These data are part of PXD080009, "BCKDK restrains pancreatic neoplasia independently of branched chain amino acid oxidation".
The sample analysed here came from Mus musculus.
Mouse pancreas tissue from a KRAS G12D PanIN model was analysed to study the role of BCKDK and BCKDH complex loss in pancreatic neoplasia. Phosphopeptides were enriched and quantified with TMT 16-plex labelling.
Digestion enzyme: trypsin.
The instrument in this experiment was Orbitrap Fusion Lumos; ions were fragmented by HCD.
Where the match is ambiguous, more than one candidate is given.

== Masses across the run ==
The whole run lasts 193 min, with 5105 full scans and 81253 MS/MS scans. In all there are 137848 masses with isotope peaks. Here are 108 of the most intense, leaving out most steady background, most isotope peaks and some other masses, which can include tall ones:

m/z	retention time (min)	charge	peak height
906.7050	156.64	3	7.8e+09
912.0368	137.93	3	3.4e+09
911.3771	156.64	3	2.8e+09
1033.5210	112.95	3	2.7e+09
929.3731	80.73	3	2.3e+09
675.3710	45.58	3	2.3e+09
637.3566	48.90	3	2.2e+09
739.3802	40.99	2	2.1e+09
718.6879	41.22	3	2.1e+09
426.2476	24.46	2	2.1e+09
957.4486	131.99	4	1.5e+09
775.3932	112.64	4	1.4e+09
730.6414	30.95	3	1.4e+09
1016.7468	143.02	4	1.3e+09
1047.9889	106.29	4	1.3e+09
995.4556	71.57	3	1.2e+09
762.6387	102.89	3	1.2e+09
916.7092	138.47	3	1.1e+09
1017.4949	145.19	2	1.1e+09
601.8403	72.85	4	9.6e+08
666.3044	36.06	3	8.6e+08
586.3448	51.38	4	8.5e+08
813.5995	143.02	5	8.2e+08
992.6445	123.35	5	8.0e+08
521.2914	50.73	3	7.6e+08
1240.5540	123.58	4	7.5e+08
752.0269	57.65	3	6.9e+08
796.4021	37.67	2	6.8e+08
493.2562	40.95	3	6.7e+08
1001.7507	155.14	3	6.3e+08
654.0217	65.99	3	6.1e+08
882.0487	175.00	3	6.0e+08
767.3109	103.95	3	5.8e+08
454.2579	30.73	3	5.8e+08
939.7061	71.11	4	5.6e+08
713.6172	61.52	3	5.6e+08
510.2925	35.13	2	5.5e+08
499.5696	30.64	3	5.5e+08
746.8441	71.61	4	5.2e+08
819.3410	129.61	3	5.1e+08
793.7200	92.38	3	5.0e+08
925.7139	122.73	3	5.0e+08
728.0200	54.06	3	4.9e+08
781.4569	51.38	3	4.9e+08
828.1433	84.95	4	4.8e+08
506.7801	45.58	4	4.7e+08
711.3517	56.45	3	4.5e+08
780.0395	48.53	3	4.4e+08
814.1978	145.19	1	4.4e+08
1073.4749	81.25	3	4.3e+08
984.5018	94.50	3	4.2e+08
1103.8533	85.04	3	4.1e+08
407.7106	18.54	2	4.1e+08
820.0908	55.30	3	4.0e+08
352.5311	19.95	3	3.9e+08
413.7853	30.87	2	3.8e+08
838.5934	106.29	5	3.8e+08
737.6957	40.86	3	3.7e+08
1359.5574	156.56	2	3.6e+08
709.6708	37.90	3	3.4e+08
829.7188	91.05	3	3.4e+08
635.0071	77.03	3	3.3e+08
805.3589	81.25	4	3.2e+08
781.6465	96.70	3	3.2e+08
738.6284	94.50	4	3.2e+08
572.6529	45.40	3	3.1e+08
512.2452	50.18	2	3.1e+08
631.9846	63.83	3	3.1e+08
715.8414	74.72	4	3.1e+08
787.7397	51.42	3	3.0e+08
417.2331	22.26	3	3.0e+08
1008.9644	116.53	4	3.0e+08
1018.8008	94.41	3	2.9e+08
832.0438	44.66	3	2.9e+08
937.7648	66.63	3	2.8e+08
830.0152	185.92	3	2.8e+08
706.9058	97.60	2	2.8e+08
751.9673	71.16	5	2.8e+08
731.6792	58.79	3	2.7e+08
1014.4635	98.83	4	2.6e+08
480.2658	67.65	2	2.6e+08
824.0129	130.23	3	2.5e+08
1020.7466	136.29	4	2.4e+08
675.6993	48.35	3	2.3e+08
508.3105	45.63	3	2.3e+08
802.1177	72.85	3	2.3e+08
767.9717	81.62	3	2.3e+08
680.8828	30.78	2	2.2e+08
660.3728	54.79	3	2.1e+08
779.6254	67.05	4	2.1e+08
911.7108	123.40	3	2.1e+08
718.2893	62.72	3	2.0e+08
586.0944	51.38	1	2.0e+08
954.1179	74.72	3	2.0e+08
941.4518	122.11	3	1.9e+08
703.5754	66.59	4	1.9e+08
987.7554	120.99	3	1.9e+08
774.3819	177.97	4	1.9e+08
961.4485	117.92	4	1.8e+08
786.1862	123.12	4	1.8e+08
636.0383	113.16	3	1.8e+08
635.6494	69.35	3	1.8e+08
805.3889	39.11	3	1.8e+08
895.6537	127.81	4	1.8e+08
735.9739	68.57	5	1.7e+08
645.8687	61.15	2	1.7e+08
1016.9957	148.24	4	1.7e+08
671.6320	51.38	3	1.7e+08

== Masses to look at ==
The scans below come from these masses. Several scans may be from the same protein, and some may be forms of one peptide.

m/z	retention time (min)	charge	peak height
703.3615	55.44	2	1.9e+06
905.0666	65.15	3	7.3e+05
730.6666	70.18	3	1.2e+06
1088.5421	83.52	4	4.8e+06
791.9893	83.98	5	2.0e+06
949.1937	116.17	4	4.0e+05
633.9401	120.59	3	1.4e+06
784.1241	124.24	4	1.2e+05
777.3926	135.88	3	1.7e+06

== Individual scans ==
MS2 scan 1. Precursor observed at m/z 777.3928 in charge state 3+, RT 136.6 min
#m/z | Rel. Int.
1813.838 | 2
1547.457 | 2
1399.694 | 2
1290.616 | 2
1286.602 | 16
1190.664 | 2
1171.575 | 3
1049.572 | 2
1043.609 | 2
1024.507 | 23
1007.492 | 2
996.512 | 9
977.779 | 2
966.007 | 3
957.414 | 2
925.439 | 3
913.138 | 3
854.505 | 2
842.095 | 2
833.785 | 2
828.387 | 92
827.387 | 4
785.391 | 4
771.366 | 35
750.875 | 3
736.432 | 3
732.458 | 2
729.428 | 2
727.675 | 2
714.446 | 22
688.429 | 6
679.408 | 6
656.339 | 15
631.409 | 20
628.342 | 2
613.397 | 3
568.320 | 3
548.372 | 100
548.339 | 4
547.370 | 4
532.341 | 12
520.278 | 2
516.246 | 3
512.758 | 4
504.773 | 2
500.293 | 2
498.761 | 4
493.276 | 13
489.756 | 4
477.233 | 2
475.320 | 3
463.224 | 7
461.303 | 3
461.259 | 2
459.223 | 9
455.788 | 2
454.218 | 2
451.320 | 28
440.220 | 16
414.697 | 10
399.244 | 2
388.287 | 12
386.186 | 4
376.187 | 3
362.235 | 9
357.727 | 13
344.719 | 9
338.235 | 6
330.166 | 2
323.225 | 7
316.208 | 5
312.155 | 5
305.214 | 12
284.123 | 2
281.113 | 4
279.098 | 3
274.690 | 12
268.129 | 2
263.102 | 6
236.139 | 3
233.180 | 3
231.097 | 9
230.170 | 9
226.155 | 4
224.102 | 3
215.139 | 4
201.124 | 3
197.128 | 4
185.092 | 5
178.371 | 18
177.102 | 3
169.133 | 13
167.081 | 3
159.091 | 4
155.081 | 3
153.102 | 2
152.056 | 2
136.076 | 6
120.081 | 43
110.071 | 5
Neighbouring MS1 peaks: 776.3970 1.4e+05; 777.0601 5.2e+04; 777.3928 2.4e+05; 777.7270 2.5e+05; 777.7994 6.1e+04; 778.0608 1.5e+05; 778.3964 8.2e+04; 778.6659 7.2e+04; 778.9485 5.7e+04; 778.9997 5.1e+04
Marked peaks:
y(1) +K[TMTpro]: 451.320
y(2) +P: 548.372
y(2)^2: 274.690
b(1) +[TMTpro]-G: 362.235
b(2) +M: 493.276
b(3) +Y: 656.339
b(4) +D: 771.366
b(5) +G: 828.387
b(6) +P: 925.439
b(7) +V: 1024.507
b(8) +F: 1171.575
b(9) +D: 1286.602
b(10) +L: 1399.694
y(3)-H3PO4: 631.409
y(3)-H3PO4^2: 316.208
y(4)-H3PO4: 732.458
a(3): 628.342
a(7): 996.512
GP internal: 155.081
PV-CO internal: 169.133
PV internal: 197.128
LT internal: 215.139
FD internal: 263.102
YD internal: 279.098
DLT-H2O internal: 312.155
DLT internal: 330.166
FDL internal: 376.187
PVFD internal: 459.223
FDLT internal: 477.233
imm. F: 120.081
imm. Y: 136.076
intact tag: 305.214
ID: [TMTpro]-GMYDGPVFDLTTT[Phospho]PK[TMTpro]
Confidence: high

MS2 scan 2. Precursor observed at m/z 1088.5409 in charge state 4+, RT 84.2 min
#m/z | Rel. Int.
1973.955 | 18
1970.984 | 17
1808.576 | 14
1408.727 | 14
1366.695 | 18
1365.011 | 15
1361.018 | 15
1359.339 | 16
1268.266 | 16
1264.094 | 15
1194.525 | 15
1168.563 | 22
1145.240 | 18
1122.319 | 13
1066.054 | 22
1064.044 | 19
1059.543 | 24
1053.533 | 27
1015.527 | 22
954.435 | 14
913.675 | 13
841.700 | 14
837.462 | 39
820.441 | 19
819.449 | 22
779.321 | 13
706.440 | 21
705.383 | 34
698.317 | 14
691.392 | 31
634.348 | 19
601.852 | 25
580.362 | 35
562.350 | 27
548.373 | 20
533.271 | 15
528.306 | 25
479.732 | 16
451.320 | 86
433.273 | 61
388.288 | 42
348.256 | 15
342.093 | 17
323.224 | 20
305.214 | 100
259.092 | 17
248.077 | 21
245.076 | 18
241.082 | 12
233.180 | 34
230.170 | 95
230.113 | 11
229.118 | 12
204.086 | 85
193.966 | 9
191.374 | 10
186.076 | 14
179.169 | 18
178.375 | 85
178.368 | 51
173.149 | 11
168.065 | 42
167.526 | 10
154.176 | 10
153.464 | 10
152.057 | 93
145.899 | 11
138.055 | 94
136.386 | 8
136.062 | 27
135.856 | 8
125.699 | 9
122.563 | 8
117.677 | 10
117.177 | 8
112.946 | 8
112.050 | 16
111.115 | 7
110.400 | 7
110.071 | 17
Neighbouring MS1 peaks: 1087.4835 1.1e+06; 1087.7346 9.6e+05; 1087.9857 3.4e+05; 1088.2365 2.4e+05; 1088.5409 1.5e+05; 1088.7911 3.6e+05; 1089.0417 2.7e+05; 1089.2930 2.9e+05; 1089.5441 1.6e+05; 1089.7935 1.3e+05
Marked peaks:
y(1) +K[TMTpro]: 451.320
y(2) +E: 580.362
y(4) +QE: 837.462
y(6) +TD: 1053.533
y(7) +D: 1168.563
y(12)^2: 1015.527
y(13)^2 +T: 1066.054
b(1) +[TMTpro]-Q: 433.273
b(3) +SN: 634.348
b(4) +A: 705.383
y(2)-H2O: 562.350
y(3)-H2O: 691.392
y(4)-H2O: 819.449
y(4)-NH3: 820.441
precursor-H3PO4^4: 1064.044
intact tag: 305.214
ID: [TMTpro]-QSNAS[Phospho]SDVEVEEK[TMTpro]ETNVSK[TMTpro]EDTDQEEK[TMTpro]
Confidence: low
Other possibilities: [TMTpro]-QSNASS[Phospho]DVEVEEK[TMTpro]ETNVSK[TMTpro]EDTDQEEK[TMTpro] [low]
Positional isomers that this scan does not fully resolve.

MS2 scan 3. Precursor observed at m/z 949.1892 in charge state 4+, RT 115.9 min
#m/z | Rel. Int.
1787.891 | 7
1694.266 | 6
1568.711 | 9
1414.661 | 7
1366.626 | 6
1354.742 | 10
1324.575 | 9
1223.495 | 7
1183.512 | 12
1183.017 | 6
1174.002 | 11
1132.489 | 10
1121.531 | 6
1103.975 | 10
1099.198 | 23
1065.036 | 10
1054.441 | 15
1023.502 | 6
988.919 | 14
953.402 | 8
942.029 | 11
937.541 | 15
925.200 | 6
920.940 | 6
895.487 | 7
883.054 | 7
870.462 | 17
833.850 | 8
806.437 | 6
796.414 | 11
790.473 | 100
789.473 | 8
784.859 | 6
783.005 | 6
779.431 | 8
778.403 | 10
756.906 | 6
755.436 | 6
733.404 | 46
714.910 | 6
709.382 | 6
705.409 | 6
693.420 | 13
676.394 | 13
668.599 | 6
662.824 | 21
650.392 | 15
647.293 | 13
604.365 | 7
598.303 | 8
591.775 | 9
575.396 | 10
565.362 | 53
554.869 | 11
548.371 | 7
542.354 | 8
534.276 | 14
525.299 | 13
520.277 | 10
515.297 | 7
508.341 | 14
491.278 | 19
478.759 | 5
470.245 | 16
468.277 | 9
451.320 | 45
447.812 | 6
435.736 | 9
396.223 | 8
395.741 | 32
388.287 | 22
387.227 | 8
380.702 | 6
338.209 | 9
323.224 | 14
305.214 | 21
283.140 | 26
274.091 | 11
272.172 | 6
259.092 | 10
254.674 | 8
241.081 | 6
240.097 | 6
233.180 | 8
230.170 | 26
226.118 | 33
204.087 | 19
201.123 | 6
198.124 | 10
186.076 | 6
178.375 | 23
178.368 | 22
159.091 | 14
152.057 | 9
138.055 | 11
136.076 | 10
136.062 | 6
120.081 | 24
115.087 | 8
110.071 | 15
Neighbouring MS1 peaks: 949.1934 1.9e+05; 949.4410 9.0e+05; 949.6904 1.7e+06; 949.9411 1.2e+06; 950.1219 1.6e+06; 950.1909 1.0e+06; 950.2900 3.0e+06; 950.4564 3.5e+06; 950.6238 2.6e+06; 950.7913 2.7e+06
Marked peaks: no assignments
ID: none found

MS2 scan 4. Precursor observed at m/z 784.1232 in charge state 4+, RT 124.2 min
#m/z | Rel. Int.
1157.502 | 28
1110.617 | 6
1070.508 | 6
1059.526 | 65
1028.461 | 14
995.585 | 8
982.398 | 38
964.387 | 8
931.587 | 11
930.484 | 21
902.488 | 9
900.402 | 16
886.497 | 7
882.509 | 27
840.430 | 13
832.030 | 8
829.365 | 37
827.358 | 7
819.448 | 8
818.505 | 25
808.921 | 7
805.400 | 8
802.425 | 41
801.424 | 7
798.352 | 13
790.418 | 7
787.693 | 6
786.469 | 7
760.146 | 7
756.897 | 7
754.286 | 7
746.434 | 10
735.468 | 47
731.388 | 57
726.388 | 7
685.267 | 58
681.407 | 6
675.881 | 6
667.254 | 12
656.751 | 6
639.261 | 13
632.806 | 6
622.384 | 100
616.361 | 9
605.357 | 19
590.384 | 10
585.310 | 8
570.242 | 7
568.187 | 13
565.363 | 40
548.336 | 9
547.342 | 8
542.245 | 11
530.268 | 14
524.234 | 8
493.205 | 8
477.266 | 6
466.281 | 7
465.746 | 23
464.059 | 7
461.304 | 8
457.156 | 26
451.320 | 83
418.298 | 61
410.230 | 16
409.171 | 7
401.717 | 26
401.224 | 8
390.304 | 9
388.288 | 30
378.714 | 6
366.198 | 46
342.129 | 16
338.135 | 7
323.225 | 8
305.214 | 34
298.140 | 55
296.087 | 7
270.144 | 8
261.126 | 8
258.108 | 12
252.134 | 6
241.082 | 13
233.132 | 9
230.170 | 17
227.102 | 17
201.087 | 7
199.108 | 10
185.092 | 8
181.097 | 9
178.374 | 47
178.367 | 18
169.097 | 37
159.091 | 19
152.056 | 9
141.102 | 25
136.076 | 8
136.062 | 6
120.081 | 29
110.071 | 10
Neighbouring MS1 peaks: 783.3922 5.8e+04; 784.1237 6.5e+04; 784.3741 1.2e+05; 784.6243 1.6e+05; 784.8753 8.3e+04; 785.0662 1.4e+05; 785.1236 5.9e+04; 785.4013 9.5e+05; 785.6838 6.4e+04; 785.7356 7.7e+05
Marked peaks:
y(1) +K[TMTpro]: 451.320
y(2) +N: 565.363
y(3) +G: 622.384
y(4) +L: 735.468
y(5) +M[Oxidation]: 882.509
y(6) +I: 995.585
y(7) +D: 1110.617
y(12)^2: 840.430
b(1) +[TMTpro]-I: 418.298
b(2) +E: 547.342
b(4) +S[Phospho]D: 829.365
b(5) +A: 900.402
b(6) +Q: 1028.461
b(7) +E: 1157.502
y(2)-NH3: 548.336
y(3)-NH3: 605.357
y(5)-CH4SO: 818.505
y(6)-CH4SO: 931.587
b(3)-H3PO4: 616.361
b(4)-H3PO4: 731.388
b(5)-H3PO4: 802.425
b(6)-H3PO4: 930.484
b(7)-H3PO4: 1059.526
a(1): 390.304
EPA internal: 298.140
PED internal: 342.129
PEDD internal: 457.156
PAEPE internal: 524.234
PEDDL internal: 570.242
PAEPED internal: 639.261
PEDDLD internal: 685.267
intact tag: 305.214
ID: [TMTpro]-IES[Phospho]DAQEPAEPEDDLDIM[Oxidation]LGNK[TMTpro]
Confidence: high

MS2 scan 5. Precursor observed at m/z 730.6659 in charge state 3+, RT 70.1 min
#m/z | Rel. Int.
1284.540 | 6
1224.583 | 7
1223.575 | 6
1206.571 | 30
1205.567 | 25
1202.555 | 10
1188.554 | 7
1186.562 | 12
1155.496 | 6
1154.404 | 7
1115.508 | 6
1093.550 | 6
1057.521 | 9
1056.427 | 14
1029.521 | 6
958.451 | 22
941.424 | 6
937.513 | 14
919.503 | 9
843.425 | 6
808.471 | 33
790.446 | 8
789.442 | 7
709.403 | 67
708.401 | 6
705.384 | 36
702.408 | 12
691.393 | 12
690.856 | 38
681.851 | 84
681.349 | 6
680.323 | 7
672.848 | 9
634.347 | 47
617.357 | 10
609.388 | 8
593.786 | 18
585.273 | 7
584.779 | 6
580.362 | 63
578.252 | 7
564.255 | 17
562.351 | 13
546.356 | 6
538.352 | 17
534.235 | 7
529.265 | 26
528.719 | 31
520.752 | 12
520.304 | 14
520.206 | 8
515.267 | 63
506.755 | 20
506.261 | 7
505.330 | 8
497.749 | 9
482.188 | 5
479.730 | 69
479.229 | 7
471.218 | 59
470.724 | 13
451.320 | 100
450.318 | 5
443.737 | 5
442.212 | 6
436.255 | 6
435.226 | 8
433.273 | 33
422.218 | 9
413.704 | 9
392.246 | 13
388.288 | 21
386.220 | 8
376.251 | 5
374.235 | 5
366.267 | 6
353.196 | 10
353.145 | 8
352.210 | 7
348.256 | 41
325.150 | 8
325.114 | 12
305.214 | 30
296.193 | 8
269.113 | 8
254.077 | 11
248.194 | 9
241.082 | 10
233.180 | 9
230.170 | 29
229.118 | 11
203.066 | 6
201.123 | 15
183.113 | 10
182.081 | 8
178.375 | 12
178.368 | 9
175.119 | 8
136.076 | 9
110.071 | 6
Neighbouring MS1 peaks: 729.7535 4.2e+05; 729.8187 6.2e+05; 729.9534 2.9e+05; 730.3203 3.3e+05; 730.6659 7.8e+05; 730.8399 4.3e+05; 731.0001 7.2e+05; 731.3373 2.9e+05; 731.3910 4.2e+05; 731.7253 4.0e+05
Marked peaks:
y(1) +K[TMTpro]: 451.320
y(2) +E: 580.362
y(3) +E: 709.403
y(4) +V: 808.471
y(5) +E: 937.513
b(1) +[TMTpro]-Q: 433.273
b(2) +S: 520.304
b(3) +N: 634.347
b(4) +A: 705.384
b(7) +S[Phospho]S[Phospho]D: 1154.404
y(2)-H2O: 562.351
y(3)-H2O: 691.393
y(5)-H2O: 919.503
b(7)-H3PO4: 1056.427
b(8)-H3PO4: 1155.496
b(9)-H3PO4: 1284.540
intact tag: 305.214
ID: [TMTpro]-QSNAS[Phospho]S[Phospho]DVEVEEK[TMTpro]
Confidence: high

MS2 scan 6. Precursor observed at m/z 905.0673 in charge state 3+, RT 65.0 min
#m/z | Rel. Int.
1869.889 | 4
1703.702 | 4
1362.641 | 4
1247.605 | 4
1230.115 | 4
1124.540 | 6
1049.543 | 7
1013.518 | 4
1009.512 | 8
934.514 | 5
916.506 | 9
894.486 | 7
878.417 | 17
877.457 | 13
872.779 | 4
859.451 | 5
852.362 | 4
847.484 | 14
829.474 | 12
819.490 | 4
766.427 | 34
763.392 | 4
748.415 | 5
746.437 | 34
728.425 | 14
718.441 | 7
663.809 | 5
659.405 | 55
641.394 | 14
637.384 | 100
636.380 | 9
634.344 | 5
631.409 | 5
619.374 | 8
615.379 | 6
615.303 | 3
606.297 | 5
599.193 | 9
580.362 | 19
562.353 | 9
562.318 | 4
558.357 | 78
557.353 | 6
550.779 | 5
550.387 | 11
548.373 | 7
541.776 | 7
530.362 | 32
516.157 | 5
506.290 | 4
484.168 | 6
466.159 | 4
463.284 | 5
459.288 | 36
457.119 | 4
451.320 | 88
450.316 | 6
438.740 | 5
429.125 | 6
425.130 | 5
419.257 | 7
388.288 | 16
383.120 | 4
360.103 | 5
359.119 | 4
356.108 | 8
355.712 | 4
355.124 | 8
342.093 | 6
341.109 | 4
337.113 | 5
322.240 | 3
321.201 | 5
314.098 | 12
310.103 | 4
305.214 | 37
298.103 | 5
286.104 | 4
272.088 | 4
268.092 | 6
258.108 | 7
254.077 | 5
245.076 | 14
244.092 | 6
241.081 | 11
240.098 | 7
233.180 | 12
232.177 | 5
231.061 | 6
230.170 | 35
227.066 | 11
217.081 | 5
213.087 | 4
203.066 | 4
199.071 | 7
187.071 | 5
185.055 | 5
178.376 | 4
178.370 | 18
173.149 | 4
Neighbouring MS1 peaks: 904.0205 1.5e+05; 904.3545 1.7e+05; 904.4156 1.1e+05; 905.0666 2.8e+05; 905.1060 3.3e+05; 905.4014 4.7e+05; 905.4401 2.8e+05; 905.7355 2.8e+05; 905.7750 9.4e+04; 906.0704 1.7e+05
Marked peaks:
y(1) +K[TMTpro]: 451.320
y(2) +E: 580.362
y(3) +G: 637.384
y(4) +E: 766.427
y(5) +Q: 894.486
y(6) +D: 1009.512
y(7) +D: 1124.540
b(2) +[TMTpro]-PG: 459.288
b(3) +V: 558.357
b(4) +T: 659.405
b(5) +S: 746.437
b(6) +T: 847.484
b(7) +S: 934.514
b(8) +D: 1049.543
y(2)-H2O: 562.353
y(3)-H2O: 619.374
y(4)-H2O: 748.415
y(5)-NH3: 877.457
y(5)-H2O^2: 438.740
b(4)-H2O: 641.394
b(5)-H2O: 728.425
b(6)-H2O: 829.474
b(7)-H2O: 916.506
b(10)-H3PO4: 1247.605
b(11)-H3PO4: 1362.641
a(3): 530.362
a(4): 631.409
a(5): 718.441
a(6): 819.490
SD-H2O internal: 185.055
EG internal: 187.071
SD internal: 203.066
ED-CO internal: 217.081
ED-H2O internal: 227.066
DD internal: 231.061
QE-H2O internal: 240.098
DQ internal: 244.092
ED internal: 245.076
QE internal: 258.108
DED-H2O internal: 342.093
DDQ internal: 359.119
DED internal: 360.103
intact tag: 305.214
ID: [TMTpro]-PGVTSTSDS[Phospho]EDEDDQEGEK[TMTpro]
Confidence: high

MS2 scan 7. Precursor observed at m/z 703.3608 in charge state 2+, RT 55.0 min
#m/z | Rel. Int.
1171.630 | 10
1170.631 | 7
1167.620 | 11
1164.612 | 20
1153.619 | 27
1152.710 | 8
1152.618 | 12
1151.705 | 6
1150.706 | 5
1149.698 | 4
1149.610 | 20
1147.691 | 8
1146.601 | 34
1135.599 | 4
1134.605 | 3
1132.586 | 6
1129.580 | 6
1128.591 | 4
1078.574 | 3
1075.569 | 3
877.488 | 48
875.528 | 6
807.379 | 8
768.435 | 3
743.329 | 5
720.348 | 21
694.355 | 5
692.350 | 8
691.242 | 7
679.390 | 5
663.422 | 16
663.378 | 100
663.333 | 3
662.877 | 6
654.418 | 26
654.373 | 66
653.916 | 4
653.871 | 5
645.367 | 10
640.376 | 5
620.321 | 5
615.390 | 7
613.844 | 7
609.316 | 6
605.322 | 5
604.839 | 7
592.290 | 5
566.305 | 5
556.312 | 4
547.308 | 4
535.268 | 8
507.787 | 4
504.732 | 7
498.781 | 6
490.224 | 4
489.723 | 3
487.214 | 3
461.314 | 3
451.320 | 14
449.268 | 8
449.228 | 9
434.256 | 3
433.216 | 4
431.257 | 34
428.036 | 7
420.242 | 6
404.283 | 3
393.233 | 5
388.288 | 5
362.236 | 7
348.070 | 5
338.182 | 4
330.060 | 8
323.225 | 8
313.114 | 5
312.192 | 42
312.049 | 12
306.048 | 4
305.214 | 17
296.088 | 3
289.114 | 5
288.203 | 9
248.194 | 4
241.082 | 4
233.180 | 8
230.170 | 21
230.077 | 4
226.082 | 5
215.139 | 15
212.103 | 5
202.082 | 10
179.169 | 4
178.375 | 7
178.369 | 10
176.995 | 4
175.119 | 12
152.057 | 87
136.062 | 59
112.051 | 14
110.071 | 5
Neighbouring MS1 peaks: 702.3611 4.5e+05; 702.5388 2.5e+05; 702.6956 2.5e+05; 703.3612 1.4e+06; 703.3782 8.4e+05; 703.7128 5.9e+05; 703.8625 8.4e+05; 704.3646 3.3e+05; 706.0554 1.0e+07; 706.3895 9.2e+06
Marked peaks:
y(2) +PV: 215.139
y(3) +P: 312.192
y(6) +RPN: 679.390
y(8) +PT: 877.488
b(1) +[TMTpro]-G: 362.236
b(2)-H3PO4: 431.257
b(5)-H3PO4^2: 393.233
b(5)-H2O^2: 433.216
b(7)-H3PO4^2: 498.781
b(8)-H3PO4^2: 547.308
precursor-H3PO4^2: 654.373
precursor-H2O^2: 694.355
PTRPN internal: 566.305
intact tag: 305.214
ID: [TMTpro]-GS[Phospho]PTRPNPPV
Confidence: fairly high

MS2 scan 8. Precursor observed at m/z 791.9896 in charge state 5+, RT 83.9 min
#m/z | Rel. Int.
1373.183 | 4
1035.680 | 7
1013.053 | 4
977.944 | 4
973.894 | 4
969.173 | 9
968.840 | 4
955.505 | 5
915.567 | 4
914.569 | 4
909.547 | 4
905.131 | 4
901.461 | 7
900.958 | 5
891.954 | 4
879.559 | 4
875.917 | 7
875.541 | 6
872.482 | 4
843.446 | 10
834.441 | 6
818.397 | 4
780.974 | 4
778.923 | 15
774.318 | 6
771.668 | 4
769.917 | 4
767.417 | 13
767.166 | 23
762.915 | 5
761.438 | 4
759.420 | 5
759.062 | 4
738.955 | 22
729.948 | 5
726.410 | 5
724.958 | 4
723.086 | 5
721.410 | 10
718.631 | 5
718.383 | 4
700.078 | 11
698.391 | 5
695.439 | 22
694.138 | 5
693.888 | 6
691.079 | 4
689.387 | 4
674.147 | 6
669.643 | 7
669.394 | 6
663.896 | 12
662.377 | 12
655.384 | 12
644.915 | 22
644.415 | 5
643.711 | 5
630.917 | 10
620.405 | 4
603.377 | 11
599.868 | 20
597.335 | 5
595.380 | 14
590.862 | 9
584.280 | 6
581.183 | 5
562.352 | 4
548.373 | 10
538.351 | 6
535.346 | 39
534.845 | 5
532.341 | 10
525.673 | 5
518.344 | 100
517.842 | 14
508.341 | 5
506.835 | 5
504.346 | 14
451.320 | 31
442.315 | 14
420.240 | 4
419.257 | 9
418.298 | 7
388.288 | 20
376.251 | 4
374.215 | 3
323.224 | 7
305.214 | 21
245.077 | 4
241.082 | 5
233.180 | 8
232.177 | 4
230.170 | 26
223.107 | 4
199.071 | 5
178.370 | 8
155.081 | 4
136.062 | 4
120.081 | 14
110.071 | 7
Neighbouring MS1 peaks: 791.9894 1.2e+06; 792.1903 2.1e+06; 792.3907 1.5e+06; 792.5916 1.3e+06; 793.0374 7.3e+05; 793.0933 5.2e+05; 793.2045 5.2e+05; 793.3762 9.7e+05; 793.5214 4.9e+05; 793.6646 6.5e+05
Marked peaks:
y(1) +K[TMTpro]: 451.320
y(2)^2 +K[TMTpro]: 442.315
y(3)^2 +E: 506.835
y(4)^2 +G: 535.346
y(5)^2 +E: 599.868
y(6)^2 +Q: 663.896
y(7)^2 +D: 721.410
y(8)^2 +D: 778.923
y(9)^2 +E: 843.446
y(10)^2 +D: 900.958
b(1) +[TMTpro]-N: 419.257
b(2) +L: 532.341
b(3) +A: 603.377
b(4) +K[TMTpro]: 1035.680
b(4)^2: 518.344
b(6)^2 +PG: 595.380
b(7)^2 +V: 644.915
b(8)^2 +T: 695.439
b(9)^2 +S: 738.955
y(5)-H2O^2: 590.862
y(6)-NH3^2: 655.384
y(8)-H2O^2: 769.917
y(9)-H2O^2: 834.441
y(10)-H2O^2: 891.954
b(9)-H2O^2: 729.948
a(2): 504.346
PG internal: 155.081
ED internal: 245.077
EK[TMTpro] internal: 562.352
intact tag: 305.214
y(10)^2 isotope: 901.461
ID: [TMTpro]-NLAK[TMTpro]PGVTSTS[Phospho]DS[Phospho]EDEDDQEGEK[TMTpro]K[TMTpro]
Confidence: very low
Other possibilities: [TMTpro]-NLAK[TMTpro]PGVTS[Phospho]TS[Phospho]DSEDEDDQEGEK[TMTpro]K[TMTpro] [very low]; [TMTpro]-NLAK[TMTpro]PGVTS[Phospho]TSDS[Phospho]EDEDDQEGEK[TMTpro]K[TMTpro] [very low]; [TMTpro]-NLAK[TMTpro]PGVTST[Phospho]S[Phospho]DSEDEDDQEGEK[TMTpro]K[TMTpro] [very low]
Positional isomers that this scan does not fully resolve.

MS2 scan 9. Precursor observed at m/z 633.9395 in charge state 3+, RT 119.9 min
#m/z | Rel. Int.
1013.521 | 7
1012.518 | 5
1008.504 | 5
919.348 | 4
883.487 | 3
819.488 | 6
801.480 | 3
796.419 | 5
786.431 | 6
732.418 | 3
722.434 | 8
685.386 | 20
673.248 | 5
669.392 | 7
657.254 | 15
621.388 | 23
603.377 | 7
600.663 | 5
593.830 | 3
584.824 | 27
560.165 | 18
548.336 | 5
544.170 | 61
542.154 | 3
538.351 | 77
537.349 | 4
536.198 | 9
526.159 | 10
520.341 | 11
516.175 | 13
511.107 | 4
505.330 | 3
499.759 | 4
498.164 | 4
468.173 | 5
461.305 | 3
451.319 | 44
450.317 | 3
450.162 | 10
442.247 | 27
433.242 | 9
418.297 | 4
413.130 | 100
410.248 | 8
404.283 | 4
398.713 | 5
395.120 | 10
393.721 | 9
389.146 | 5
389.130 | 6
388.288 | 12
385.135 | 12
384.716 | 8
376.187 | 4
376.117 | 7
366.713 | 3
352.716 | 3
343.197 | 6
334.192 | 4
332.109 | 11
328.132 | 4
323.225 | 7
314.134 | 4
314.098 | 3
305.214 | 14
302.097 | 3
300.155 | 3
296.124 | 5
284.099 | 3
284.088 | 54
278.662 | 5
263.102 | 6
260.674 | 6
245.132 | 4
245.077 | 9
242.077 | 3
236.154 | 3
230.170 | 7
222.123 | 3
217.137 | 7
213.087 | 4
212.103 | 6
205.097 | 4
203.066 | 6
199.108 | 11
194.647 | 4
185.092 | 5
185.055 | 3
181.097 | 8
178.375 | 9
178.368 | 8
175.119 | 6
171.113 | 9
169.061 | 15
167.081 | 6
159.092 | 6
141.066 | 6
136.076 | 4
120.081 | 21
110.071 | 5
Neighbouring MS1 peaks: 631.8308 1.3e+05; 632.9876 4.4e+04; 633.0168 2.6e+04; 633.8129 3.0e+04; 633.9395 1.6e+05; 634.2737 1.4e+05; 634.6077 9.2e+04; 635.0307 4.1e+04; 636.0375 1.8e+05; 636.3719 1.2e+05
Marked peaks:
y(1) +K[TMTpro]: 451.319
y(2) +S: 538.351
y(3) +M[Oxidation]: 685.386
y(3)^2: 343.197
y(4) +T: 786.431
y(4)^2: 393.721
y(5) +P: 883.487
y(5)^2: 442.247
y(6)^2 +D: 499.759
b(4): 511.107
y(2)-H2O: 520.341
y(2)-H2O^2: 260.674
y(3)-CH4SO: 621.388
y(3)-H2O^2: 334.192
y(4)-CH4SO: 722.434
y(4)-H2O^2: 384.716
y(5)-CH4SO: 819.488
y(5)-CH4SO^2: 410.248
y(5)-H2O^2: 433.242
b(2)-H3PO4: 169.061
b(3)-H3PO4: 284.088
b(4)-H3PO4: 413.130
b(5)-H3PO4: 544.170
b(6)-H3PO4: 657.254
b(8)-H3PO4: 919.348
PT-CO internal: 171.113
PT-H2O internal: 181.097
DP-CO internal: 185.092
PT internal: 199.108
DP internal: 213.087
MI-CO internal: 217.137
DE internal: 245.077
MI internal: 245.132
FD internal: 263.102
DPT-H2O internal: 296.124
GDE internal: 302.097
DPT internal: 314.134
DEM internal: 376.117
IFD internal: 376.187
imm. F: 120.081
intact tag: 305.214
ID: [Acetyl]-S[Phospho]GDEMIFDPTM[Oxidation]SK[TMTpro]
Confidence: high

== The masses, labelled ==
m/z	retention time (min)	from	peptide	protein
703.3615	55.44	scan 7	[TMTpro]-GS[Phospho]PTRPNPPV	Dpysl3
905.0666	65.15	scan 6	[TMTpro]-PGVTSTSDS[Phospho]EDEDDQEGEK[TMTpro]	Psip1
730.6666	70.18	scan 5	[TMTpro]-QSNAS[Phospho]S[Phospho]DVEVEEK[TMTpro]	Psip1
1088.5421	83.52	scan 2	[TMTpro]-QSNAS[Phospho]SDVEVEEK[TMTpro]ETNVSK[TMTpro]EDTDQEEK[TMTpro] (site uncertain)	Psip1
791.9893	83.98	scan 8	[TMTpro]-NLAK[TMTpro]PGVTSTS[Phospho]DS[Phospho]EDEDDQEGEK[TMTpro]K[TMTpro] (only a guess)	Psip1, if the peptide is right
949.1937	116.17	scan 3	unknown	-
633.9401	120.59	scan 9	[Acetyl]-S[Phospho]GDEMIFDPTM[Oxidation]SK[TMTpro]	Eif2s2
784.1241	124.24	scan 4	[TMTpro]-IES[Phospho]DAQEPAEPEDDLDIM[Oxidation]LGNK[TMTpro]	Eif2s2
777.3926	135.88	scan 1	[TMTpro]-GMYDGPVFDLTTT[Phospho]PK[TMTpro]	Dpysl3

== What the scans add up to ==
- Scans 1 and 7: 2 peptides of Dihydropyrimidinase-like 3 (Dpysl3, E9PWE8). These scans cover residues 610-624 and 634-643 of its 683 residues.
- Scans 2, 5 and 6: 3 peptides of PC4 and SFRS1-interacting protein (Psip1, Q99JF8). These scans cover residues 101-127 and 266-284 of its 528 residues. Scan 8 may belong here too.
- Scans 4 and 9: 2 peptides of Eukaryotic translation initiation factor 2 subunit 2 (Eif2s2, Q99L45). These scans cover residues 2-14 and 103-124 of its 331 residues.